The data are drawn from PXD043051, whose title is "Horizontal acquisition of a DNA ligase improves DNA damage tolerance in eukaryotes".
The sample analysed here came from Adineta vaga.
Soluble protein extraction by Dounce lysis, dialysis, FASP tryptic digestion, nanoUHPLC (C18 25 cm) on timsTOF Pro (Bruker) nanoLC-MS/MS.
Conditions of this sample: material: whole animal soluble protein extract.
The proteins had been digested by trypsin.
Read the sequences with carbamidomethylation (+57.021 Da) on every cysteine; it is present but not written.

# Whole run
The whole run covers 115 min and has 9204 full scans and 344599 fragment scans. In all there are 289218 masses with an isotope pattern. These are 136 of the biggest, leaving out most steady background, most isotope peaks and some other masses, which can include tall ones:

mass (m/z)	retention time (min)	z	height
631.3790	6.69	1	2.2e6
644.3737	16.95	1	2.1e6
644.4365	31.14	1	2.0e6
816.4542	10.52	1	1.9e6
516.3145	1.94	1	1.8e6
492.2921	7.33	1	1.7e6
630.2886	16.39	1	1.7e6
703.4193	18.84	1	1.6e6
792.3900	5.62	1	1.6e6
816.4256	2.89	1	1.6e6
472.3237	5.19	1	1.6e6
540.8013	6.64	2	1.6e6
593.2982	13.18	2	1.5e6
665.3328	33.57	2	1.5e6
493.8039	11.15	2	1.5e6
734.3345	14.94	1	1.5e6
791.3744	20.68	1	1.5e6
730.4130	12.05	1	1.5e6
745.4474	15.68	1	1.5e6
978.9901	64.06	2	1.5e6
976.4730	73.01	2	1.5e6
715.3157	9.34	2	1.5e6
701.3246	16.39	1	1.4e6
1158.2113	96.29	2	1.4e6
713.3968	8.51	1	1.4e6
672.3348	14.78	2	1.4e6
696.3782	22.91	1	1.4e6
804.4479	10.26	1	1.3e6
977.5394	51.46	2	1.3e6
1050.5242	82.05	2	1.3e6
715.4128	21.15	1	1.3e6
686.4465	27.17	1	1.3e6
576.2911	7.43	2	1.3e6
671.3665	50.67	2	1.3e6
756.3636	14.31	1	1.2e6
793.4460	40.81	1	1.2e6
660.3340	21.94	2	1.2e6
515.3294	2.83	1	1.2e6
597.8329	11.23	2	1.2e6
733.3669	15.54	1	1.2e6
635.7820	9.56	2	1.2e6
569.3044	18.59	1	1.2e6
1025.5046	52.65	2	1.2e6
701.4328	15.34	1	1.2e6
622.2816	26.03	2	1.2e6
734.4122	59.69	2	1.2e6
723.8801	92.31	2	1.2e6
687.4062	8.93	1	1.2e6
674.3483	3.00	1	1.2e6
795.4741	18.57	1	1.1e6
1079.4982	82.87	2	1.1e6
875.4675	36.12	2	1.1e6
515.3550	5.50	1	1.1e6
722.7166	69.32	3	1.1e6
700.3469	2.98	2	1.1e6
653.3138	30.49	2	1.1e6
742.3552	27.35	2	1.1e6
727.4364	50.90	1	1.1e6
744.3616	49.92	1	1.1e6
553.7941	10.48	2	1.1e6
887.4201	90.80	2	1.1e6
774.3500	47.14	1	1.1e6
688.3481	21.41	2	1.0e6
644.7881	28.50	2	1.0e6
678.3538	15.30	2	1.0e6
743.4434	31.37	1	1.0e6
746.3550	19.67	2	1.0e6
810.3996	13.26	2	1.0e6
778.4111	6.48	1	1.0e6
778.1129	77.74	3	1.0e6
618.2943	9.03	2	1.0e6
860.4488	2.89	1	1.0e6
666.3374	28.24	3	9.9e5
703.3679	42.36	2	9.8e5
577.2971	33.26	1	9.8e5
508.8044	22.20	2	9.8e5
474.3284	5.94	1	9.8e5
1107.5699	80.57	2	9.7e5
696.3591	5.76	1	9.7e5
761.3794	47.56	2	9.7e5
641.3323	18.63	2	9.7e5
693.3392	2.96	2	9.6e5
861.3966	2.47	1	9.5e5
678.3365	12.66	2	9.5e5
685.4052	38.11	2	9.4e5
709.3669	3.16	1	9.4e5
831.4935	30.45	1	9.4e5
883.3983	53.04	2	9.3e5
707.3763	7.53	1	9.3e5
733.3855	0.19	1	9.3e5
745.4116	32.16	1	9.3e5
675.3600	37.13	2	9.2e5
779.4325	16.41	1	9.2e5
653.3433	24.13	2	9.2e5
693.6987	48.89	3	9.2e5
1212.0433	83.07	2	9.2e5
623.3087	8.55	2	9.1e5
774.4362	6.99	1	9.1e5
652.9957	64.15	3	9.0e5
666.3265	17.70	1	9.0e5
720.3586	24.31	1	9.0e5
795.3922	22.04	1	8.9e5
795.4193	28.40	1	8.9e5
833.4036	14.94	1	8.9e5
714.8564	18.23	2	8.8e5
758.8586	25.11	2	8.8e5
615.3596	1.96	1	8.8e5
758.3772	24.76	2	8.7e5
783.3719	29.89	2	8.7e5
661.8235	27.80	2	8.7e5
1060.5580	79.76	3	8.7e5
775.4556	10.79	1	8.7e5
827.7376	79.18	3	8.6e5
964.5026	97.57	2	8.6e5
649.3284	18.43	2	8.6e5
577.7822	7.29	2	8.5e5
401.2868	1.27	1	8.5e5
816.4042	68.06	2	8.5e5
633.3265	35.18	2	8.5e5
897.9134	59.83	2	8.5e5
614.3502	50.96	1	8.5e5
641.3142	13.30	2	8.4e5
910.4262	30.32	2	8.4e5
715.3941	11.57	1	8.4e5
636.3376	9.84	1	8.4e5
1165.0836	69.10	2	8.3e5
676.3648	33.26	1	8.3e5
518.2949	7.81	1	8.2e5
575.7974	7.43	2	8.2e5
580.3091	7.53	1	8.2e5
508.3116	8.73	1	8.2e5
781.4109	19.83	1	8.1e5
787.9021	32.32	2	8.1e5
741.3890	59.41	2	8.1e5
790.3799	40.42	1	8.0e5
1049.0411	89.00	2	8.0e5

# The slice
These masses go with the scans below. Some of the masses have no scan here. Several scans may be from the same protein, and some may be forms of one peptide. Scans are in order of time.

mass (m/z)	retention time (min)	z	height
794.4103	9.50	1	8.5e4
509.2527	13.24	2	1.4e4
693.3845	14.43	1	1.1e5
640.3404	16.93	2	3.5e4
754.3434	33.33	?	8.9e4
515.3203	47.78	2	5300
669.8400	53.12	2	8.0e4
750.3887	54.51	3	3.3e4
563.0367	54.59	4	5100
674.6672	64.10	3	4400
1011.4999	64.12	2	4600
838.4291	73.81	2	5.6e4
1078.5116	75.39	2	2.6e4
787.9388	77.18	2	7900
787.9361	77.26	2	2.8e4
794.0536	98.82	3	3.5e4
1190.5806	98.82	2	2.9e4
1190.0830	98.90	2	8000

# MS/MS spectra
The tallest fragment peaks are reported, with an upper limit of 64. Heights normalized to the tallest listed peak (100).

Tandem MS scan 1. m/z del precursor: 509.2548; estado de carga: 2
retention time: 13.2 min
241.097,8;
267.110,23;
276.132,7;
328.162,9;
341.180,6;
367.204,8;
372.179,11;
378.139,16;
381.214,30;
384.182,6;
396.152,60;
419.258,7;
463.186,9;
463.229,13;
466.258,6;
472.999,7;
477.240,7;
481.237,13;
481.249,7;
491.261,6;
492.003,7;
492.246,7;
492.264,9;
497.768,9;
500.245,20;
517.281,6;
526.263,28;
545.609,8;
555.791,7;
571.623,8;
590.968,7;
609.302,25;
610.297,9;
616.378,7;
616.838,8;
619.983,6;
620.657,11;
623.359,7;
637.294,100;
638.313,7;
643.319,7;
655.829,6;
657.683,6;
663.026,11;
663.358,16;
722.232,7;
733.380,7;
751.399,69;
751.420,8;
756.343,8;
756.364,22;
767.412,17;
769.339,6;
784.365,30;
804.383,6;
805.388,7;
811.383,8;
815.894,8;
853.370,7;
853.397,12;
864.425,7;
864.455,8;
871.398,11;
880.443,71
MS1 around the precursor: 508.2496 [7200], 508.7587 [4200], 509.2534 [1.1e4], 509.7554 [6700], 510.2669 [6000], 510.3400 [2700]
Possible identities:
1. HEELQFSK | 0.99
Source protein: SAP domain-containing protein (EDS130_LOCUS14962, A0A815R471, Adineta ricciae)
Fragment annotation:
241.097,8 = ?;
267.110,23 = b2+;
276.132,7 = int. QF;
328.162,9 = ?;
341.180,6 = ?;
367.204,8 = ?;
372.179,11 = int. EEL;
378.139,16 = b3-H2O+;
381.214,30 = y3+;
384.182,6 = ?;
396.152,60 = b3+;
419.258,7 = ?;
463.186,9 = ?;
463.229,13 = ?;
466.258,6 = ?;
472.999,7 = ?;
477.240,7 = ?;
481.237,13 = ?;
481.249,7 = ?;
491.261,6 = y4-H2O+;
492.003,7 = ?;
492.246,7 = y4-NH3+;
492.264,9 = ?;
497.768,9 = ?;
500.245,20 = precursor-H2O++;
517.281,6 = ?;
526.263,28 = ?;
545.609,8 = ?;
555.791,7 = ?;
571.623,8 = ?;
590.968,7 = ?;
609.302,25 = a5+;
610.297,9 = ?;
616.378,7 = ?;
616.838,8 = ?;
619.983,6 = ?;
620.657,11 = ?;
623.359,7 = ?;
637.294,100 = b5+;
638.313,7 = ?;
643.319,7 = ?;
655.829,6 = ?;
657.683,6 = ?;
663.026,11 = ?;
663.358,16 = ?;
722.232,7 = ?;
733.380,7 = ?;
751.399,69 = y6+;
751.420,8 = ?;
756.343,8 = ?;
756.364,22 = a6+;
767.412,17 = ?;
769.339,6 = ?;
784.365,30 = b6+;
804.383,6 = ?;
805.388,7 = ?;
811.383,8 = ?;
815.894,8 = ?;
853.370,7 = ?;
853.397,12 = ?;
864.425,7 = ?;
864.455,8 = ?;
871.398,11 = b7+;
880.443,71 = y7+

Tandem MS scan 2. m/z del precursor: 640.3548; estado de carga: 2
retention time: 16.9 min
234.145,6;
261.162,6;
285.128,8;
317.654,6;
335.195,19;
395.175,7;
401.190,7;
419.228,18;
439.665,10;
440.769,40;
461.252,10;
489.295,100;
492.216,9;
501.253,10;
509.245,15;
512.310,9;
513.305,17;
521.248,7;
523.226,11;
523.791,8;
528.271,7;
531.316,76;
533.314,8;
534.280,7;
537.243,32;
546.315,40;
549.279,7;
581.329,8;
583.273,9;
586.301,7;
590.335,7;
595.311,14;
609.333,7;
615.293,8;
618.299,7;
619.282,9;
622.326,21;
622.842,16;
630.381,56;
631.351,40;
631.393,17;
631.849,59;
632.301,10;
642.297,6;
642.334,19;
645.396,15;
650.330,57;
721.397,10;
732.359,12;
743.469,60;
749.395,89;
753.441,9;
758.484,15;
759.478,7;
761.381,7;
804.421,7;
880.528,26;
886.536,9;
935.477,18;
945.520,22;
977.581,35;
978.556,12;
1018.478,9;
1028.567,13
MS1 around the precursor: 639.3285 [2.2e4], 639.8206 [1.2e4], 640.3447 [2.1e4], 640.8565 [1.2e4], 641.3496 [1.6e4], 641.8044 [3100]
Possible identities:
1. TSNPHLVPVTSK | 0.99
Source protein: DNA-directed RNA polymerase II subunit RPB3 (BJG266_LOCUS35480, A0A815I005, Adineta steineri)
Fragment annotation:
234.145,6 = y2+;
261.162,6 = ?;
285.128,8 = ?;
317.654,6 = ?;
335.195,19 = y3+;
395.175,7 = ?;
401.190,7 = ?;
419.228,18 = ?;
439.665,10 = ?;
440.769,40 = y8++;
461.252,10 = ?;
489.295,100 = y9++;
492.216,9 = ?;
501.253,10 = ?;
509.245,15 = a5+;
512.310,9 = ?;
513.305,17 = y5-H2O+;
521.248,7 = ?;
523.226,11 = ?;
523.791,8 = b10++;
528.271,7 = ?;
531.316,76 = y5+;
533.314,8 = ?;
534.280,7 = ?;
537.243,32 = b5+;
546.315,40 = y10++;
549.279,7 = ?;
581.329,8 = ?;
583.273,9 = ?;
586.301,7 = ?;
590.335,7 = ?;
595.311,14 = ?;
609.333,7 = ?;
615.293,8 = ?;
618.299,7 = ?;
619.282,9 = ?;
622.326,21 = ?;
622.842,16 = ?;
630.381,56 = y6+;
631.351,40 = precursor-H2O++;
631.393,17 = ?;
631.849,59 = precursor-NH3++;
632.301,10 = ?;
642.297,6 = ?;
642.334,19 = ?;
645.396,15 = ?;
650.330,57 = b6+;
721.397,10 = a7+;
732.359,12 = ?;
743.469,60 = y7+;
749.395,89 = b7+;
753.441,9 = ?;
758.484,15 = ?;
759.478,7 = ?;
761.381,7 = ?;
804.421,7 = ?;
880.528,26 = y8+;
886.536,9 = ?;
935.477,18 = ?;
945.520,22 = b9+;
977.581,35 = y9+;
978.556,12 = ?;
1018.478,9 = ?;
1028.567,13 = b10-H2O+

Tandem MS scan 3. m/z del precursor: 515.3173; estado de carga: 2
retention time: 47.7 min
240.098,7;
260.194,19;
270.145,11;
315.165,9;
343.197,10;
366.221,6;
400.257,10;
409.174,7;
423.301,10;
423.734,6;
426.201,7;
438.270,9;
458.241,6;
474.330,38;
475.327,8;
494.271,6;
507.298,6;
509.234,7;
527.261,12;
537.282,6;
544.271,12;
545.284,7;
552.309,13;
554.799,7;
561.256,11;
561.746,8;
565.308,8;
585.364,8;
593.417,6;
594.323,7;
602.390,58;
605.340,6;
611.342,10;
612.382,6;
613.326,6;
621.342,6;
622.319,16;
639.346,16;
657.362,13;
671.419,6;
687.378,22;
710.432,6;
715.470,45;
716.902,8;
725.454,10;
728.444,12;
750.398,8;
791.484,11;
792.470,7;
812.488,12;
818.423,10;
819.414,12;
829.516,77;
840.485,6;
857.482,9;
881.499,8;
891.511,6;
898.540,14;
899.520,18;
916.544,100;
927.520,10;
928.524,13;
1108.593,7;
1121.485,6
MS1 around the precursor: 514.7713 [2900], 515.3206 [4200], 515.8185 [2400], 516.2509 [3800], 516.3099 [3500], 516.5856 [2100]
Possible identities:
1. LSNLQTLLK | 0.99
Source protein: DNA-directed RNA polymerase II subunit RPB3 (BJG266_LOCUS35480, A0A815I005, Adineta steineri)
Fragment annotation:
240.098,7 = ?;
260.194,19 = y2+;
270.145,11 = ?;
315.165,9 = b3+;
343.197,10 = int. LQT;
366.221,6 = ?;
400.257,10 = ?;
409.174,7 = ?;
423.301,10 = ?;
423.734,6 = ?;
426.201,7 = ?;
438.270,9 = ?;
458.241,6 = ?;
474.330,38 = y4+;
475.327,8 = ?;
494.271,6 = ?;
507.298,6 = ?;
509.234,7 = ?;
527.261,12 = ?;
537.282,6 = ?;
544.271,12 = ?;
545.284,7 = ?;
552.309,13 = ?;
554.799,7 = ?;
561.256,11 = ?;
561.746,8 = ?;
565.308,8 = ?;
585.364,8 = y5-NH3+;
593.417,6 = ?;
594.323,7 = ?;
602.390,58 = y5+;
605.340,6 = ?;
611.342,10 = ?;
612.382,6 = ?;
613.326,6 = ?;
621.342,6 = ?;
622.319,16 = ?;
639.346,16 = b6-H2O+;
657.362,13 = b6+;
671.419,6 = ?;
687.378,22 = ?;
710.432,6 = ?;
715.470,45 = y6+;
716.902,8 = ?;
725.454,10 = ?;
728.444,12 = ?;
750.398,8 = ?;
791.484,11 = ?;
792.470,7 = ?;
812.488,12 = y7-NH3+;
818.423,10 = ?;
819.414,12 = ?;
829.516,77 = y7+;
840.485,6 = ?;
857.482,9 = ?;
881.499,8 = ?;
891.511,6 = ?;
898.540,14 = y8-H2O+;
899.520,18 = y8-NH3+;
916.544,100 = y8+;
927.520,10 = ?;
928.524,13 = ?;
1108.593,7 = ?;
1121.485,6 = ?

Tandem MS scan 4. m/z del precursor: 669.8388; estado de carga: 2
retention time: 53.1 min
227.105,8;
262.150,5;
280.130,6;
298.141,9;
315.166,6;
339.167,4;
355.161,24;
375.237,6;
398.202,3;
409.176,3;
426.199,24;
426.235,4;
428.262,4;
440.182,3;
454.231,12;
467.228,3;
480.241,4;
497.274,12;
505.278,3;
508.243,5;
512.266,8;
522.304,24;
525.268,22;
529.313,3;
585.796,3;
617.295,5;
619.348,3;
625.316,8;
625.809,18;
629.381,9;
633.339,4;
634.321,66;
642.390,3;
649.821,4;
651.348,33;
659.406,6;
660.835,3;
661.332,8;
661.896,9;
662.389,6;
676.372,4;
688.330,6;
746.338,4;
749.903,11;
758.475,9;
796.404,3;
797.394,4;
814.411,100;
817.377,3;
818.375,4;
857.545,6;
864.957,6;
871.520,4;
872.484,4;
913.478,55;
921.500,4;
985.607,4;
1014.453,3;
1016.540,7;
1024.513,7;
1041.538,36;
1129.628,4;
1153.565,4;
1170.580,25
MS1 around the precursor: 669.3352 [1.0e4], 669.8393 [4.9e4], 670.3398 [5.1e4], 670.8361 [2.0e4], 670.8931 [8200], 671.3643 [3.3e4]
Possible identities:
1. APEQVYEFISR | 0.99
Source protein: Adenylosuccinate lyase (BJG266_LOCUS9424, A0A813Y9I7, Adineta steineri)
Fragment annotation:
227.105,8 = int. PE;
262.150,5 = y2+;
280.130,6 = b3-H2O+;
298.141,9 = b3+;
315.166,6 = ?;
339.167,4 = ?;
355.161,24 = int. PEQ;
375.237,6 = y3+;
398.202,3 = a4+;
409.176,3 = b4-NH3+;
426.199,24 = b4+;
426.235,4 = ?;
428.262,4 = ?;
440.182,3 = int. YEF;
454.231,12 = int. PEQV;
467.228,3 = ?;
480.241,4 = ?;
497.274,12 = a5+;
505.278,3 = y4-NH3+;
508.243,5 = b5-NH3+;
512.266,8 = y8-H2O++;
522.304,24 = y4+;
525.268,22 = b5+;
529.313,3 = ?;
585.796,3 = y9++;
617.295,5 = int. PEQVY;
619.348,3 = ?;
625.316,8 = y10-H2O++;
625.809,18 = y10-NH3++;
629.381,9 = ?;
633.339,4 = y5-H2O+;
634.321,66 = y10++;
642.390,3 = ?;
649.821,4 = ?;
651.348,33 = y5+;
659.406,6 = ?;
660.835,3 = precursor-H2O++;
661.332,8 = precursor-NH3++;
661.896,9 = ?;
662.389,6 = ?;
676.372,4 = ?;
688.330,6 = b6+;
746.338,4 = int. PEQVYE;
749.903,11 = ?;
758.475,9 = ?;
796.404,3 = y6-H2O+;
797.394,4 = ?;
814.411,100 = y6+;
817.377,3 = b7+;
818.375,4 = ?;
857.545,6 = ?;
864.957,6 = ?;
871.520,4 = ?;
872.484,4 = ?;
913.478,55 = y7+;
921.500,4 = ?;
985.607,4 = ?;
1014.453,3 = ?;
1016.540,7 = ?;
1024.513,7 = y8-NH3+;
1041.538,36 = y8+;
1129.628,4 = ?;
1153.565,4 = y9-NH3+;
1170.580,25 = y9+

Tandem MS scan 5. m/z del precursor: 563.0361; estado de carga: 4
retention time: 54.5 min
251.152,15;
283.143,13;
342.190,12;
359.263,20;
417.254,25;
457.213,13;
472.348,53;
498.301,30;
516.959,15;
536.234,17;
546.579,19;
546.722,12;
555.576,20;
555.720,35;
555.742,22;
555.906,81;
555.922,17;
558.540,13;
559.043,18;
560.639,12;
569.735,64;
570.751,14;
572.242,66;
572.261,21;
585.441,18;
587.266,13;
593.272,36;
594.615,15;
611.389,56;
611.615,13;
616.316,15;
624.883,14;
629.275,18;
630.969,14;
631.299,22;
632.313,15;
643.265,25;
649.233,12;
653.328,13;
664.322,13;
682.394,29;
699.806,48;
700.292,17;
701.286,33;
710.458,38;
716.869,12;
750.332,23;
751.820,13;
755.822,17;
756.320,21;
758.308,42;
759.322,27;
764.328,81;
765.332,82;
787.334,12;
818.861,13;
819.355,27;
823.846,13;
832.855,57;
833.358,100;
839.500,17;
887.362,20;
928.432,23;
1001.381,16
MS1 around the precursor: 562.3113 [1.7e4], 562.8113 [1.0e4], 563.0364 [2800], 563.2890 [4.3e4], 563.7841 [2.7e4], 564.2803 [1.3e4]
Possible identities:
1. [Formyl]-AKNDDEGQDHFIEHILIVK | 0.70
2. other | 0.30
Source protein: a variant or close relative of DNA-directed RNA polymerase II subunit RPB3 (BJG266_LOCUS35480, A0A815I005, Adineta steineri), if the peptide is right
Fragment annotation:
251.152,15 = int. HI;
283.143,13 = ?;
342.190,12 = ?;
359.263,20 = y3+;
417.254,25 = ?;
457.213,13 = b4+;
472.348,53 = y4+;
498.301,30 = ?;
516.959,15 = y13+++;
536.234,17 = ?;
546.579,19 = ?;
546.722,12 = ?;
555.576,20 = b14+++;
555.720,35 = ?;
555.742,22 = ?;
555.906,81 = ?;
555.922,17 = ?;
558.540,13 = precursor-H2O++++;
559.043,18 = ?;
560.639,12 = ?;
569.735,64 = b10++;
570.751,14 = ?;
572.242,66 = b5+;
572.261,21 = ?;
585.441,18 = y5+;
587.266,13 = ?;
593.272,36 = b15+++;
594.615,15 = ?;
611.389,56 = ?;
611.615,13 = ?;
616.316,15 = ?;
624.883,14 = y10++;
629.275,18 = ?;
630.969,14 = b16+++;
631.299,22 = b16+++ isotope;
632.313,15 = ?;
643.265,25 = b11++;
649.233,12 = ?;
653.328,13 = ?;
664.322,13 = ?;
682.394,29 = y11++;
699.806,48 = b12++;
700.292,17 = ?;
701.286,33 = b6+;
710.458,38 = ?;
716.869,12 = ?;
750.332,23 = ?;
751.820,13 = ?;
755.822,17 = b13-NH3++;
756.320,21 = b13-NH3++ isotope;
758.308,42 = b7+;
759.322,27 = ?;
764.328,81 = b13++;
765.332,82 = ?;
787.334,12 = ?;
818.861,13 = ?;
819.355,27 = ?;
823.846,13 = b14-H2O++;
832.855,57 = b14++;
833.358,100 = b14++ isotope;
839.500,17 = ?;
887.362,20 = ?;
928.432,23 = ?;
1001.381,16 = b9+

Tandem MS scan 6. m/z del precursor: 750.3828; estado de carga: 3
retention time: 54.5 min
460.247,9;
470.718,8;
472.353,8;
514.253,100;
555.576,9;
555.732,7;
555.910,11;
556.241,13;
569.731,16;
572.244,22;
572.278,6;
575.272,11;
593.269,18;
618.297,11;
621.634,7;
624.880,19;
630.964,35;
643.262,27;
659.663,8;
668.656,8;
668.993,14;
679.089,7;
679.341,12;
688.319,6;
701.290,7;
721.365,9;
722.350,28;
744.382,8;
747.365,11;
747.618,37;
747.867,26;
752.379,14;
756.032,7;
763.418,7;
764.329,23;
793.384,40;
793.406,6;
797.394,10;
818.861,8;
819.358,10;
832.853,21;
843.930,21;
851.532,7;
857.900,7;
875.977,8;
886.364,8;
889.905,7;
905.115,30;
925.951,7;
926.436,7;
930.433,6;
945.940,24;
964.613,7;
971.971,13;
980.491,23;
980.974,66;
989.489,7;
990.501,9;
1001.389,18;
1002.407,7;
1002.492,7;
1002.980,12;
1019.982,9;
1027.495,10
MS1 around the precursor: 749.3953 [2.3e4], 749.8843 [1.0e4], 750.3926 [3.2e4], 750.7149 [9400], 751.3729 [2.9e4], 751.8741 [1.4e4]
Possible identities:
1. [Formyl]-AKNDDEGQDHFIEHILIVK | 0.55
2. other | 0.45
Source protein: a variant or close relative of DNA-directed RNA polymerase II subunit RPB3 (BJG266_LOCUS35480, A0A815I005, Adineta steineri), if the peptide is right
Fragment annotation:
460.247,9 = ?;
470.718,8 = ?;
472.353,8 = y4+;
514.253,100 = ?;
555.576,9 = ?;
555.732,7 = ?;
555.910,11 = ?;
556.241,13 = ?;
569.731,16 = b10++;
572.244,22 = b5+;
572.278,6 = ?;
575.272,11 = ?;
593.269,18 = ?;
618.297,11 = ?;
621.634,7 = ?;
624.880,19 = y10++;
630.964,35 = ?;
643.262,27 = b11++;
659.663,8 = ?;
668.656,8 = ?;
668.993,14 = ?;
679.089,7 = ?;
679.341,12 = ?;
688.319,6 = ?;
701.290,7 = b6+;
721.365,9 = ?;
722.350,28 = ?;
744.382,8 = precursor-H2O+++;
747.365,11 = ?;
747.618,37 = ?;
747.867,26 = ?;
752.379,14 = ?;
756.032,7 = ?;
763.418,7 = ?;
764.329,23 = b13++;
793.384,40 = ?;
793.406,6 = ?;
797.394,10 = ?;
818.861,8 = ?;
819.358,10 = ?;
832.853,21 = b14++;
843.930,21 = ?;
851.532,7 = y7+;
857.900,7 = ?;
875.977,8 = ?;
886.364,8 = b8+;
889.905,7 = ?;
905.115,30 = ?;
925.951,7 = ?;
926.436,7 = ?;
930.433,6 = ?;
945.940,24 = b16++;
964.613,7 = y8+;
971.971,13 = ?;
980.491,23 = ?;
980.974,66 = ?;
989.489,7 = ?;
990.501,9 = ?;
1001.389,18 = b9+;
1002.407,7 = ?;
1002.492,7 = b17++;
1002.980,12 = y17-NH3++;
1019.982,9 = ?;
1027.495,10 = ?

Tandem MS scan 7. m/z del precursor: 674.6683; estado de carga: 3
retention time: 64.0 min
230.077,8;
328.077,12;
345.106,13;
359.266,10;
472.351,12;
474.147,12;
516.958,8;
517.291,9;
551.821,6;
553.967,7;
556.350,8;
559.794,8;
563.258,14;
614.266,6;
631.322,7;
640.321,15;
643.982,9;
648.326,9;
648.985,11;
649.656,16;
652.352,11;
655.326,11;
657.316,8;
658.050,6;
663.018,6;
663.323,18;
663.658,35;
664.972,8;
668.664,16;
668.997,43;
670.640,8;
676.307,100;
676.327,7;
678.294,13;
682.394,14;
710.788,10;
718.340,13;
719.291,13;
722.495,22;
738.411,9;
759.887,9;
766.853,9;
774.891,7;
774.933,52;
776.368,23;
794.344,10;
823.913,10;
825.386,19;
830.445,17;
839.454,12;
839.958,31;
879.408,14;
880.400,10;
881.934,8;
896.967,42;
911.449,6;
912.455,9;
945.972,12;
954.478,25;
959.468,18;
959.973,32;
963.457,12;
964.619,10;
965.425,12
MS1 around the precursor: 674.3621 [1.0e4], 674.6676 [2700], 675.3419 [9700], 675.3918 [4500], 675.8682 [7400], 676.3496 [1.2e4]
Possible identities:
1. NDDEGQDHFIEHILIVK | 0.99
Source protein: a variant or close relative of DNA-directed RNA polymerase II subunit RPB3 (BJG266_LOCUS35480, A0A815I005, Adineta steineri)
Fragment annotation:
230.077,8 = b2+;
328.077,12 = b3-NH3+;
345.106,13 = b3+;
359.266,10 = y3+;
472.351,12 = y4+;
474.147,12 = b4+;
516.958,8 = ?;
517.291,9 = ?;
551.821,6 = ?;
553.967,7 = ?;
556.350,8 = y9++;
559.794,8 = ?;
563.258,14 = ?;
614.266,6 = ?;
631.322,7 = ?;
640.321,15 = ?;
643.982,9 = ?;
648.326,9 = ?;
648.985,11 = ?;
649.656,16 = ?;
652.352,11 = ?;
655.326,11 = ?;
657.316,8 = ?;
658.050,6 = ?;
663.018,6 = ?;
663.323,18 = ?;
663.658,35 = ?;
664.972,8 = ?;
668.664,16 = precursor-H2O+++;
668.997,43 = precursor-NH3+++;
670.640,8 = ?;
676.307,100 = ?;
676.327,7 = ?;
678.294,13 = ?;
682.394,14 = y11++;
710.788,10 = ?;
718.340,13 = ?;
719.291,13 = b12++;
722.495,22 = y6+;
738.411,9 = ?;
759.887,9 = ?;
766.853,9 = ?;
774.891,7 = ?;
774.933,52 = y13++;
776.368,23 = ?;
794.344,10 = ?;
823.913,10 = ?;
825.386,19 = ?;
830.445,17 = y14-H2O++;
839.454,12 = y14++;
839.958,31 = ?;
879.408,14 = ?;
880.400,10 = b15-NH3++;
881.934,8 = ?;
896.967,42 = y15++;
911.449,6 = ?;
912.455,9 = ?;
945.972,12 = y16-NH3++;
954.478,25 = y16++;
959.468,18 = ?;
959.973,32 = ?;
963.457,12 = ?;
964.619,10 = y8+;
965.425,12 = ?

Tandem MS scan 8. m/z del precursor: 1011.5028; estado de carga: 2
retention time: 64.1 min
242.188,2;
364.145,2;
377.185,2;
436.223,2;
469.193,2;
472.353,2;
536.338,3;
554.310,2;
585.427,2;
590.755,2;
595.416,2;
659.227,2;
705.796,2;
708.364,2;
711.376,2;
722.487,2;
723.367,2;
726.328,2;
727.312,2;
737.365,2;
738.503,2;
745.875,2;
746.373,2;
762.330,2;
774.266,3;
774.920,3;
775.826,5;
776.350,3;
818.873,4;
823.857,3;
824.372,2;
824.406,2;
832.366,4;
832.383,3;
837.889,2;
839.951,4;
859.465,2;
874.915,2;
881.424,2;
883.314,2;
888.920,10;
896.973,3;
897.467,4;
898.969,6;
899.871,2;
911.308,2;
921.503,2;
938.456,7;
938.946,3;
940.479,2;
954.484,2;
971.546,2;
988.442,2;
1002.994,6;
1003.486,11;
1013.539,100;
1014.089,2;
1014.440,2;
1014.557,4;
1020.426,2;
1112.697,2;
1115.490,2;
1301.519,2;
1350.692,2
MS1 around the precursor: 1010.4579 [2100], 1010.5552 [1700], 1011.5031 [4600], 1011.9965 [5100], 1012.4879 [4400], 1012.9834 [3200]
The same neutral mass as scan 7, at another charge and at about the same time. The peaks in common include that scan's y4+, y6+, y13++, y15++ and y16++.
Possible identities:
1. NDDEGQDHFIEHILIVK | 0.99
Source protein: a variant or close relative of DNA-directed RNA polymerase II subunit RPB3 (BJG266_LOCUS35480, A0A815I005, Adineta steineri)
Fragment annotation:
242.188,2 = ?;
364.145,2 = ?;
377.185,2 = ?;
436.223,2 = ?;
469.193,2 = ?;
472.353,2 = y4+;
536.338,3 = ?;
554.310,2 = ?;
585.427,2 = y5+;
590.755,2 = ?;
595.416,2 = ?;
659.227,2 = b6+;
705.796,2 = ?;
708.364,2 = ?;
711.376,2 = ?;
722.487,2 = y6+;
723.367,2 = ?;
726.328,2 = ?;
727.312,2 = ?;
737.365,2 = ?;
738.503,2 = ?;
745.875,2 = ?;
746.373,2 = ?;
762.330,2 = ?;
774.266,3 = b7+;
774.920,3 = y13++;
775.826,5 = b13++;
776.350,3 = ?;
818.873,4 = ?;
823.857,3 = b14-NH3++;
824.372,2 = ?;
824.406,2 = ?;
832.366,4 = b14++;
832.383,3 = ?;
837.889,2 = ?;
839.951,4 = ?;
859.465,2 = ?;
874.915,2 = ?;
881.424,2 = ?;
883.314,2 = a8+;
888.920,10 = b15++;
896.973,3 = y15++;
897.467,4 = y15++ isotope;
898.969,6 = ?;
899.871,2 = ?;
911.308,2 = b8+;
921.503,2 = ?;
938.456,7 = b16++;
938.946,3 = ?;
940.479,2 = ?;
954.484,2 = y16++;
971.546,2 = ?;
988.442,2 = ?;
1002.994,6 = precursor-NH3++;
1003.486,11 = ?;
1013.539,100 = ?;
1014.089,2 = ?;
1014.440,2 = ?;
1014.557,4 = ?;
1020.426,2 = ?;
1112.697,2 = ?;
1115.490,2 = ?;
1301.519,2 = ?;
1350.692,2 = ?

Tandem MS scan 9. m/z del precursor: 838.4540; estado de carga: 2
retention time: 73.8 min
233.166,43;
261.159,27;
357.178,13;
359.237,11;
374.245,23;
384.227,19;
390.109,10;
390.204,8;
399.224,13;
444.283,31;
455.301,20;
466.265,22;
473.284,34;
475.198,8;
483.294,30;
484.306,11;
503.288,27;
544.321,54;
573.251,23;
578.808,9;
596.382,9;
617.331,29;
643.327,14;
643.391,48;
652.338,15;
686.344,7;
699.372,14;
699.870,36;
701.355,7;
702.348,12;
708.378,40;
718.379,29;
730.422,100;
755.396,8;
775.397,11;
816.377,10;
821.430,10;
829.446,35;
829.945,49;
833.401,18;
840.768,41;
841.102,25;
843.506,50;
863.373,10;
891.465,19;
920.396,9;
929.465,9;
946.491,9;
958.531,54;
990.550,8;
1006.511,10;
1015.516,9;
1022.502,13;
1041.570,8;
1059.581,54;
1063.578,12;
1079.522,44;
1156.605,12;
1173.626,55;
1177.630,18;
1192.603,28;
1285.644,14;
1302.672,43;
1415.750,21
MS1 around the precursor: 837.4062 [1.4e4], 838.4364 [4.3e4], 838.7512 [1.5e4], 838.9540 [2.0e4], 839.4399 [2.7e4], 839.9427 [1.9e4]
Possible identities:
1. FIIENTDLSVANAIR | 0.99
Source protein: DNA-directed RNA polymerase II subunit RPB3 (BJG266_LOCUS35480, A0A815I005, Adineta steineri)
Fragment annotation:
233.166,43 = a2+;
261.159,27 = b2+;
357.178,13 = int. IEN;
359.237,11 = y3+;
374.245,23 = b3+;
384.227,19 = ?;
390.109,10 = ?;
390.204,8 = ?;
399.224,13 = ?;
444.283,31 = ?;
455.301,20 = ?;
466.265,22 = ?;
473.284,34 = y4+;
475.198,8 = ?;
483.294,30 = ?;
484.306,11 = ?;
503.288,27 = b4+;
544.321,54 = y5+;
573.251,23 = ?;
578.808,9 = y11-NH3++;
596.382,9 = ?;
617.331,29 = b5+;
643.327,14 = y12-NH3++;
643.391,48 = y6+;
652.338,15 = ?;
686.344,7 = ?;
699.372,14 = y13-H2O++;
699.870,36 = y13-NH3++;
701.355,7 = b6-NH3+;
702.348,12 = ?;
708.378,40 = y13++;
718.379,29 = b6+;
730.422,100 = y7+;
755.396,8 = ?;
775.397,11 = ?;
816.377,10 = b7-NH3+;
821.430,10 = ?;
829.446,35 = precursor-H2O++;
829.945,49 = precursor-NH3++;
833.401,18 = b7+;
840.768,41 = ?;
841.102,25 = ?;
843.506,50 = y8+;
863.373,10 = ?;
891.465,19 = ?;
920.396,9 = ?;
929.465,9 = b8-NH3+;
946.491,9 = b8+;
958.531,54 = y9+;
990.550,8 = ?;
1006.511,10 = ?;
1015.516,9 = b9-H2O+;
1022.502,13 = ?;
1041.570,8 = y10-H2O+;
1059.581,54 = y10+;
1063.578,12 = ?;
1079.522,44 = ?;
1156.605,12 = y11-NH3+;
1173.626,55 = y11+;
1177.630,18 = ?;
1192.603,28 = ?;
1285.644,14 = y12-NH3+;
1302.672,43 = y12+;
1415.750,21 = y13+
Apparently also in the isolation window: DIIGLDQGPAEMMER (2+), giving 399.224 = b4+, 755.396 = b7+, 863.373 = y7+, 920.396 = y8+

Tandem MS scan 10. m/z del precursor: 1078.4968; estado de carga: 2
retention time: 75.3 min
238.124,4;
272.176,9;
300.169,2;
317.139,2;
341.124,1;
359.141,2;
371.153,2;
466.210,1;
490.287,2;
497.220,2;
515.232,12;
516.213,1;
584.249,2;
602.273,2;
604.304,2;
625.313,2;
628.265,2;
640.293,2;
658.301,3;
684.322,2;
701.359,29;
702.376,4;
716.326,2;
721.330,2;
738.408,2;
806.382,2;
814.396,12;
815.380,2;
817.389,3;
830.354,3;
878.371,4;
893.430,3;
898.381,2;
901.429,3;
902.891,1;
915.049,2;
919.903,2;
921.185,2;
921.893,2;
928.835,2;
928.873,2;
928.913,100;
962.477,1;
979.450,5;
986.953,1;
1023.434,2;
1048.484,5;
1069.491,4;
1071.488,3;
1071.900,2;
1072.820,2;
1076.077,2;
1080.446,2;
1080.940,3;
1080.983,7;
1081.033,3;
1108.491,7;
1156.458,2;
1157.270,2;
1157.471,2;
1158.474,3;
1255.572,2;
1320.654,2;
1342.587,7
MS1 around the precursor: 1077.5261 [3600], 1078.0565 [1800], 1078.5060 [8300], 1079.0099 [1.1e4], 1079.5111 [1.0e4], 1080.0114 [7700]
Possible identities: none found

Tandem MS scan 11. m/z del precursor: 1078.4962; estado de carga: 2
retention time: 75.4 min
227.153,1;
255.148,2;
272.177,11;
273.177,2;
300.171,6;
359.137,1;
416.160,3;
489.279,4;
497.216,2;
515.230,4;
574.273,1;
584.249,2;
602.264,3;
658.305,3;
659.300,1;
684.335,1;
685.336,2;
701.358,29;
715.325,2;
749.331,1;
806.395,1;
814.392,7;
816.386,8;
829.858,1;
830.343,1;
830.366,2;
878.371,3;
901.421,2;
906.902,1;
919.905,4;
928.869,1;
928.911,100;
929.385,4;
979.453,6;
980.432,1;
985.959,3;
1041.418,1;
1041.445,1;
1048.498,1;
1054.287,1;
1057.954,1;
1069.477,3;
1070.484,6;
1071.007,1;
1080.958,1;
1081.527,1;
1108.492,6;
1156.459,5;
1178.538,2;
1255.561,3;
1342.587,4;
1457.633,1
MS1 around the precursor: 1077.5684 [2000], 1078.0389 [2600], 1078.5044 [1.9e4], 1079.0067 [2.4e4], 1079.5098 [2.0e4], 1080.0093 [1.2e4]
Possible identities: unassigned

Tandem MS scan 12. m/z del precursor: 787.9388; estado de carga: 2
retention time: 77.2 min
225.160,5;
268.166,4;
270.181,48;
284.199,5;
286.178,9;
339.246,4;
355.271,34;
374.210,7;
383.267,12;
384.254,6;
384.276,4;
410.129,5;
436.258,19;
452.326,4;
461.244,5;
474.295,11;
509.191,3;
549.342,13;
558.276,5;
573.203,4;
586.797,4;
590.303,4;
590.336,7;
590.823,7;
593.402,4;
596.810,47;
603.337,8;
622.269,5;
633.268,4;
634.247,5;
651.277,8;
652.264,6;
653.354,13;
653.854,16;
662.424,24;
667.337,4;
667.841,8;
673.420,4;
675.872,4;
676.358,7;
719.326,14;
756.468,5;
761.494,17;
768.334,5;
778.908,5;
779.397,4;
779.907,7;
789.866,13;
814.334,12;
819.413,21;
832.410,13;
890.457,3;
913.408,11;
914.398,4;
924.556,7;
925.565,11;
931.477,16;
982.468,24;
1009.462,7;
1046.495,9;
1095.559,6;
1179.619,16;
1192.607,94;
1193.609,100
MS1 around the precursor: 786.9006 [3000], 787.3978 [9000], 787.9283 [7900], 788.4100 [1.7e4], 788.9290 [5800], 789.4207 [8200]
Possible identities: no peptide assigned

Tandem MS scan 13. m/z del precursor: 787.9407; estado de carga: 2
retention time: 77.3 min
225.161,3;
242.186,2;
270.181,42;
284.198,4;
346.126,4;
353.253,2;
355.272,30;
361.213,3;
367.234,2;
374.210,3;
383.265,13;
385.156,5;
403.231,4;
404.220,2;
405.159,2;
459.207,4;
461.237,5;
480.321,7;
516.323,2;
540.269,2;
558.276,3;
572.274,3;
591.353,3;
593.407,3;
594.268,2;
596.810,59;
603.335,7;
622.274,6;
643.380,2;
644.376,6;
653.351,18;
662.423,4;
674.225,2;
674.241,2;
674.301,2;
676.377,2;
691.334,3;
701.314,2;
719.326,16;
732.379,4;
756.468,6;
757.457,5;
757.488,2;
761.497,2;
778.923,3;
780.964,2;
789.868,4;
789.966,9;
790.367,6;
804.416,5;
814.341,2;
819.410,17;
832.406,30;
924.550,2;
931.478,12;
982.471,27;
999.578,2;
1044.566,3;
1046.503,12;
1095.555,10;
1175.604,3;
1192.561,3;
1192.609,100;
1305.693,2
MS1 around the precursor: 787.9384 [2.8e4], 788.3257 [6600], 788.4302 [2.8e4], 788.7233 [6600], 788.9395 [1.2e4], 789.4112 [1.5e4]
Possible identities:
1. IGLVPLYSEE[Methyl]VVDK | 0.70
2. IGLVPLYSEEVVD[Methyl]K | 0.15
3. other | 0.15
Too few site-determining ions to place the modification firmly.
Source protein: DNA-directed RNA polymerase II subunit RPB3 (BJG266_LOCUS35480, A0A815I005, Adineta steineri)
Fragment annotation under the best match:
225.161,3 = ?;
242.186,2 = ?;
270.181,42 = int. GLV;
284.198,4 = b3+;
346.126,4 = ?;
353.253,2 = ?;
355.272,30 = a4+;
361.213,3 = y3+;
367.234,2 = int. GLVP;
374.210,3 = int. PLY;
383.265,13 = b4+;
385.156,5 = ?;
403.231,4 = ?;
404.220,2 = ?;
405.159,2 = ?;
459.207,4 = int. SEE[Methyl]V;
461.237,5 = int. PLYS;
480.321,7 = b5+;
516.323,2 = ?;
540.269,2 = ?;
558.276,3 = ?;
572.274,3 = ?;
591.353,3 = ?;
593.407,3 = b6+;
594.268,2 = ?;
596.810,59 = y10++;
603.335,7 = y5+;
622.274,6 = ?;
643.380,2 = ?;
644.376,6 = ?;
653.351,18 = ?;
662.423,4 = ?;
674.225,2 = ?;
674.241,2 = ?;
674.301,2 = ?;
676.377,2 = ?;
691.334,3 = ?;
701.314,2 = ?;
719.326,16 = ?;
732.379,4 = y6+;
756.468,6 = b7+;
757.457,5 = ?;
757.488,2 = ?;
761.497,2 = ?;
778.923,3 = precursor-H2O++;
780.964,2 = ?;
789.868,4 = ?;
789.966,9 = ?;
790.367,6 = ?;
804.416,5 = ?;
814.341,2 = ?;
819.410,17 = y7+;
832.406,30 = ?;
924.550,2 = ?;
931.478,12 = ?;
982.471,27 = y8+;
999.578,2 = ?;
1044.566,3 = ?;
1046.503,12 = ?;
1095.555,10 = y9+;
1175.604,3 = ?;
1192.561,3 = ?;
1192.609,100 = y10+;
1305.693,2 = ?

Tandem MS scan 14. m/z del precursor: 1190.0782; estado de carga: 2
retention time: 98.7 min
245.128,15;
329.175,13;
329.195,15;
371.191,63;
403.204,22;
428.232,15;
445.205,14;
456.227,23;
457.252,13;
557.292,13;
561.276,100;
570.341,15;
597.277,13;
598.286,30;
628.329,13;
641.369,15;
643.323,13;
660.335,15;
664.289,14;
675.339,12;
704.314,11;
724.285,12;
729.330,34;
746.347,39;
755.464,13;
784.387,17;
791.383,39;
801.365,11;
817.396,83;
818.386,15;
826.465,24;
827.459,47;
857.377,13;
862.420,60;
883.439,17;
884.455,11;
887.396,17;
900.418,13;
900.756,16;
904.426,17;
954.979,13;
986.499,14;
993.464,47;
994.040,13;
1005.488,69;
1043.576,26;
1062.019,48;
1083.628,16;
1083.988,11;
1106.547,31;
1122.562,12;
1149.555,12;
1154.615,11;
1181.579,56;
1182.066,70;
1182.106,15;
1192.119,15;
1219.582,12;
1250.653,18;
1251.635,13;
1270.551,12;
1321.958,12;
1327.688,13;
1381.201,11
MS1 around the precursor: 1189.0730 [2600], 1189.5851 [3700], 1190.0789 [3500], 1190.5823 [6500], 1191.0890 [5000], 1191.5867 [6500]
Possible identities:
1. [Gln->pyro-Glu]-QELPFM[Oxidation]ATENIIMAMVSAGGNR | 0.90
Source protein: Adenylosuccinate lyase (BJG266_LOCUS9424, A0A813Y9I7, Adineta steineri)
Fragment annotation:
245.128,15 = ?;
329.175,13 = ?;
329.195,15 = ?;
371.191,63 = ?;
403.204,22 = y4+;
428.232,15 = ?;
445.205,14 = ?;
456.227,23 = ?;
457.252,13 = ?;
557.292,13 = ?;
561.276,100 = y6+;
570.341,15 = ?;
597.277,13 = ?;
598.286,30 = b5+;
628.329,13 = ?;
641.369,15 = ?;
643.323,13 = y7-NH3+;
660.335,15 = y7+;
664.289,14 = ?;
675.339,12 = ?;
704.314,11 = ?;
724.285,12 = ?;
729.330,34 = ?;
746.347,39 = ?;
755.464,13 = ?;
784.387,17 = ?;
791.383,39 = y8+;
801.365,11 = ?;
817.396,83 = ?;
818.386,15 = ?;
826.465,24 = ?;
827.459,47 = ?;
857.377,13 = ?;
862.420,60 = y9+;
883.439,17 = ?;
884.455,11 = ?;
887.396,17 = ?;
900.418,13 = ?;
900.756,16 = ?;
904.426,17 = ?;
954.979,13 = ?;
986.499,14 = ?;
993.464,47 = y10+;
994.040,13 = ?;
1005.488,69 = ?;
1043.576,26 = ?;
1062.019,48 = ?;
1083.628,16 = ?;
1083.988,11 = ?;
1106.547,31 = y11+;
1122.562,12 = ?;
1149.555,12 = ?;
1154.615,11 = ?;
1181.579,56 = ?;
1182.066,70 = ?;
1182.106,15 = ?;
1192.119,15 = ?;
1219.582,12 = ?;
1250.653,18 = ?;
1251.635,13 = ?;
1270.551,12 = ?;
1321.958,12 = ?;
1327.688,13 = ?;
1381.201,11 = ?

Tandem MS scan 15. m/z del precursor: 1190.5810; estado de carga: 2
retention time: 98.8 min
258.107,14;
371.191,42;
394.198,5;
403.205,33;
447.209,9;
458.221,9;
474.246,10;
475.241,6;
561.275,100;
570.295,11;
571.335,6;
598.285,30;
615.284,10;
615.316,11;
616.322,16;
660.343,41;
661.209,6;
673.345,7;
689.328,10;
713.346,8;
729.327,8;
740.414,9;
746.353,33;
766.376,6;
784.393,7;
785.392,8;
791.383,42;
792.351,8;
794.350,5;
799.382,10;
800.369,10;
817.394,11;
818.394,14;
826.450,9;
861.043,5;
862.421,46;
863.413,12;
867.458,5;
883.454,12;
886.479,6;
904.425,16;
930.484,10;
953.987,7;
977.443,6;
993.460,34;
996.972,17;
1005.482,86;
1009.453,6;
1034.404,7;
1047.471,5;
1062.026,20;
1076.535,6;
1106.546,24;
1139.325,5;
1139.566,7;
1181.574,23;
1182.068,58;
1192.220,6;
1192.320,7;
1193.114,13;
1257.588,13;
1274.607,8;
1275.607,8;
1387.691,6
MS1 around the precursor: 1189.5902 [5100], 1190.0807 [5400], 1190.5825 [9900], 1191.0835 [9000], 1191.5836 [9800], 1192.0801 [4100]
Compared with scan 14, this peptide measures about 1.01 Da heavier. The peaks in common include scan 14's y4+, y6+, y7+, y8+, y9+, y10+ and y11+.
Possible identities:
1. QELPFMATENIIMAMVSAGGNR | 0.99
Source protein: Adenylosuccinate lyase (BJG266_LOCUS9424, A0A813Y9I7, Adineta steineri)
Fragment annotation:
258.107,14 = b2+;
371.191,42 = b3+;
394.198,5 = ?;
403.205,33 = y4+;
447.209,9 = int. PFMA;
458.221,9 = int. TENI;
474.246,10 = y5+;
475.241,6 = ?;
561.275,100 = y6+;
570.295,11 = ?;
571.335,6 = ?;
598.285,30 = b5-NH3+;
615.284,10 = ?;
615.316,11 = b5+;
616.322,16 = ?;
660.343,41 = y7+;
661.209,6 = ?;
673.345,7 = ?;
689.328,10 = ?;
713.346,8 = ?;
729.327,8 = b6-NH3+;
740.414,9 = ?;
746.353,33 = b6+;
766.376,6 = ?;
784.393,7 = ?;
785.392,8 = ?;
791.383,42 = y8+;
792.351,8 = ?;
794.350,5 = ?;
799.382,10 = b7-H2O+;
800.369,10 = b7-NH3+;
817.394,11 = b7+;
818.394,14 = ?;
826.450,9 = ?;
861.043,5 = ?;
862.421,46 = y9+;
863.413,12 = ?;
867.458,5 = ?;
883.454,12 = ?;
886.479,6 = ?;
904.425,16 = ?;
930.484,10 = ?;
953.987,7 = ?;
977.443,6 = ?;
993.460,34 = y10+;
996.972,17 = y19-NH3++;
1005.482,86 = y19++;
1009.453,6 = ?;
1034.404,7 = ?;
1047.471,5 = b9+;
1062.026,20 = y20++;
1076.535,6 = ?;
1106.546,24 = y11+;
1139.325,5 = ?;
1139.566,7 = ?;
1181.574,23 = precursor-H2O++;
1182.068,58 = precursor-NH3++;
1192.220,6 = ?;
1192.320,7 = ?;
1193.114,13 = ?;
1257.588,13 = b11-NH3+;
1274.607,8 = b11+;
1275.607,8 = b11+ isotope;
1387.691,6 = b12+

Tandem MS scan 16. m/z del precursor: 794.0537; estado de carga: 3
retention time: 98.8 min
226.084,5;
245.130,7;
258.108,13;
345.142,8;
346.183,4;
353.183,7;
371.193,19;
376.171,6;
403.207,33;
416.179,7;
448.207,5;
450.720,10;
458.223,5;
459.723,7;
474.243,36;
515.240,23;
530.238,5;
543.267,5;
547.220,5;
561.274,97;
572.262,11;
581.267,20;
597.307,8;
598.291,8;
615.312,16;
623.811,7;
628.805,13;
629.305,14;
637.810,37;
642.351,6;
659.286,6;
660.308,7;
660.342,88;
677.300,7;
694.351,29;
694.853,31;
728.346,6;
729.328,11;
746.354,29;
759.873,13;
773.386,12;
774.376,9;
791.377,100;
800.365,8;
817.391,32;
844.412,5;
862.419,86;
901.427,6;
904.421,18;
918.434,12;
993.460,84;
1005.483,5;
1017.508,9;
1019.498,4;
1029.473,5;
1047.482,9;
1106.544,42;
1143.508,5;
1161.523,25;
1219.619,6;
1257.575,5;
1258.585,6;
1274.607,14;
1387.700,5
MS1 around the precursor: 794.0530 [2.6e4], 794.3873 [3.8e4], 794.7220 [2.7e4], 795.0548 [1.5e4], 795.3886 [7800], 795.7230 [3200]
The same neutral mass as scan 15, at another charge and at about the same time. Shared peaks include that scan's y5+, y6+, y7+, y8+, y9+, y10+, y11+ and y19++.
Possible identities:
1. QELPFMATENIIMAMVSAGGNR | 0.99
Source protein: Adenylosuccinate lyase (BJG266_LOCUS9424, A0A813Y9I7, Adineta steineri)
Fragment annotation:
226.084,5 = ?;
245.130,7 = int. PF;
258.108,13 = b2+;
345.142,8 = int. TEN;
346.183,4 = y3+;
353.183,7 = b3-H2O+;
371.193,19 = b3+;
376.171,6 = int. PFM;
403.207,33 = y4+;
416.179,7 = int. ATEN;
448.207,5 = ?;
450.720,10 = ?;
458.223,5 = int. TENI;
459.723,7 = ?;
474.243,36 = y5+;
515.240,23 = ?;
530.238,5 = ?;
543.267,5 = y6-H2O+;
547.220,5 = ?;
561.274,97 = y6+;
572.262,11 = ?;
581.267,20 = ?;
597.307,8 = b5-H2O+;
598.291,8 = b5-NH3+;
615.312,16 = b5+;
623.811,7 = ?;
628.805,13 = ?;
629.305,14 = ?;
637.810,37 = ?;
642.351,6 = ?;
659.286,6 = ?;
660.308,7 = ?;
660.342,88 = y7+;
677.300,7 = int. PFMATE;
694.351,29 = ?;
694.853,31 = ?;
728.346,6 = b6-H2O+;
729.328,11 = b6-NH3+;
746.354,29 = b6+;
759.873,13 = ?;
773.386,12 = ?;
774.376,9 = ?;
791.377,100 = y8+;
800.365,8 = b7-NH3+;
817.391,32 = b7+;
844.412,5 = y9-H2O+;
862.419,86 = y9+;
901.427,6 = ?;
904.421,18 = ?;
918.434,12 = b8+;
993.460,84 = y10+;
1005.483,5 = y19++;
1017.508,9 = ?;
1019.498,4 = ?;
1029.473,5 = b9-H2O+;
1047.482,9 = b9+;
1106.544,42 = y11+;
1143.508,5 = b10-H2O+;
1161.523,25 = b10+;
1219.619,6 = y12+;
1257.575,5 = b11-NH3+;
1258.585,6 = b11-NH3+ isotope;
1274.607,14 = b11+;
1387.700,5 = b12+

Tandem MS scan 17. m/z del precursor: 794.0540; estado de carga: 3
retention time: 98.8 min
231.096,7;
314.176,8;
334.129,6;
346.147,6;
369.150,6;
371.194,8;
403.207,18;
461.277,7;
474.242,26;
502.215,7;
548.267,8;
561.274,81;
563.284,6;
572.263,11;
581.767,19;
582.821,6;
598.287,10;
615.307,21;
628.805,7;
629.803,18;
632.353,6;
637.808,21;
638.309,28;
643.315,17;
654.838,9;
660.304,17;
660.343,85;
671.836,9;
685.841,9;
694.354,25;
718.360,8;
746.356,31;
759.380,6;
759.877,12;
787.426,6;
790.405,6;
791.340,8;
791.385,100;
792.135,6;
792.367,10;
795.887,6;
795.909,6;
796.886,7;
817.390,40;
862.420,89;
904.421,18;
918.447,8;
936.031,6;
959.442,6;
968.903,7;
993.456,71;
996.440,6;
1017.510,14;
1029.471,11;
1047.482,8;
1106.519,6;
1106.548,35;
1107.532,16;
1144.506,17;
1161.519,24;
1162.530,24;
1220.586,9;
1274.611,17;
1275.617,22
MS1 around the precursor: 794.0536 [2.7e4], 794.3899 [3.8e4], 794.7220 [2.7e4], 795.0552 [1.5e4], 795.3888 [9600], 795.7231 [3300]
Same precursor as scan 16 and at about the same time. Recurring here: that scan's y4+, y5+, y6+, y7+, y8+, y9+, y10+ and y11+.
Possible identities:
1. QELPFMATENIIMAMVSAGGNR | 0.99
Source protein: Adenylosuccinate lyase (BJG266_LOCUS9424, A0A813Y9I7, Adineta steineri)
Fragment annotation:
231.096,7 = int. TE;
314.176,8 = ?;
334.129,6 = int. MAM;
346.147,6 = ?;
369.150,6 = ?;
371.194,8 = b3+;
403.207,18 = y4+;
461.277,7 = ?;
474.242,26 = y5+;
502.215,7 = ?;
548.267,8 = ?;
561.274,81 = y6+;
563.284,6 = ?;
572.263,11 = ?;
581.767,19 = ?;
582.821,6 = ?;
598.287,10 = b5-NH3+;
615.307,21 = b5+;
628.805,7 = ?;
629.803,18 = ?;
632.353,6 = ?;
637.808,21 = ?;
638.309,28 = ?;
643.315,17 = y7-NH3+;
654.838,9 = ?;
660.304,17 = ?;
660.343,85 = y7+;
671.836,9 = ?;
685.841,9 = ?;
694.354,25 = ?;
718.360,8 = a6+;
746.356,31 = b6+;
759.380,6 = ?;
759.877,12 = ?;
787.426,6 = ?;
790.405,6 = ?;
791.340,8 = ?;
791.385,100 = y8+;
792.135,6 = ?;
792.367,10 = ?;
795.887,6 = ?;
795.909,6 = ?;
796.886,7 = ?;
817.390,40 = b7+;
862.420,89 = y9+;
904.421,18 = ?;
918.447,8 = b8+;
936.031,6 = ?;
959.442,6 = ?;
968.903,7 = ?;
993.456,71 = y10+;
996.440,6 = ?;
1017.510,14 = ?;
1029.471,11 = b9-H2O+;
1047.482,8 = b9+;
1106.519,6 = ?;
1106.548,35 = y11+;
1107.532,16 = ?;
1144.506,17 = b10-NH3+;
1161.519,24 = b10+;
1162.530,24 = b10+ isotope;
1220.586,9 = ?;
1274.611,17 = b11+;
1275.617,22 = b11+ isotope

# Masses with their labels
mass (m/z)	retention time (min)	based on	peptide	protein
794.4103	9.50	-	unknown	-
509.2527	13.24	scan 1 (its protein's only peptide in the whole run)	HEELQFSK	SAP domain-containing protein (A0A815R471) (rests on one peptide)
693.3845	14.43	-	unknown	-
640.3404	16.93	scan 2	TSNPHLVPVTSK	DNA-directed RNA polymerase II subunit RPB3 (A0A815I005)
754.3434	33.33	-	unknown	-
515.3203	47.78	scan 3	LSNLQTLLK	DNA-directed RNA polymerase II subunit RPB3 (A0A815I005)
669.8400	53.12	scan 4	APEQVYEFISR	Adenylosuccinate lyase (A0A813Y9I7)
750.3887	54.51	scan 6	[Formyl]-AKNDDEGQDHFIEHILIVK (uncertain)	a variant or close relative of DNA-directed RNA polymerase II subunit RPB3 (A0A815I005), if the peptide is right
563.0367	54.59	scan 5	[Formyl]-AKNDDEGQDHFIEHILIVK (uncertain)	a variant or close relative of DNA-directed RNA polymerase II subunit RPB3 (A0A815I005), if the peptide is right
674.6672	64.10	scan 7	NDDEGQDHFIEHILIVK	a variant or close relative of DNA-directed RNA polymerase II subunit RPB3 (A0A815I005)
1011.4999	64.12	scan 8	NDDEGQDHFIEHILIVK	a variant or close relative of DNA-directed RNA polymerase II subunit RPB3 (A0A815I005)
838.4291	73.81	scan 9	FIIENTDLSVANAIR	DNA-directed RNA polymerase II subunit RPB3 (A0A815I005)
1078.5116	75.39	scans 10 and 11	unknown	-
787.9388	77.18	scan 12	unknown	-
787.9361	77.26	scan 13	IGLVPLYSEE[Methyl]VVDK (site uncertain)	DNA-directed RNA polymerase II subunit RPB3 (A0A815I005)
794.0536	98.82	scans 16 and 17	QELPFMATENIIMAMVSAGGNR	Adenylosuccinate lyase (A0A813Y9I7)
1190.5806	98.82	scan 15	QELPFMATENIIMAMVSAGGNR	Adenylosuccinate lyase (A0A813Y9I7)
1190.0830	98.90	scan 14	[Gln->pyro-Glu]-QELPFM[Oxidation]ATENIIMAMVSAGGNR	Adenylosuccinate lyase (A0A813Y9I7)

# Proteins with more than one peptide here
- Scans 2, 3, 7, 8, 9 and 13: 5 peptides of DNA-directed RNA polymerase II subunit RPB3 (BJG266_LOCUS35480, A0A815I005, Adineta steineri) or of its close relatives. Scans 5 and 6 may belong here too.
- Scans 4, 14, 15, 16 and 17: 2 peptides of Adenylosuccinate lyase (BJG266_LOCUS9424, A0A813Y9I7, Adineta steineri). These scans cover residues 1076-1097 and 1154-1164 of its 1184 residues.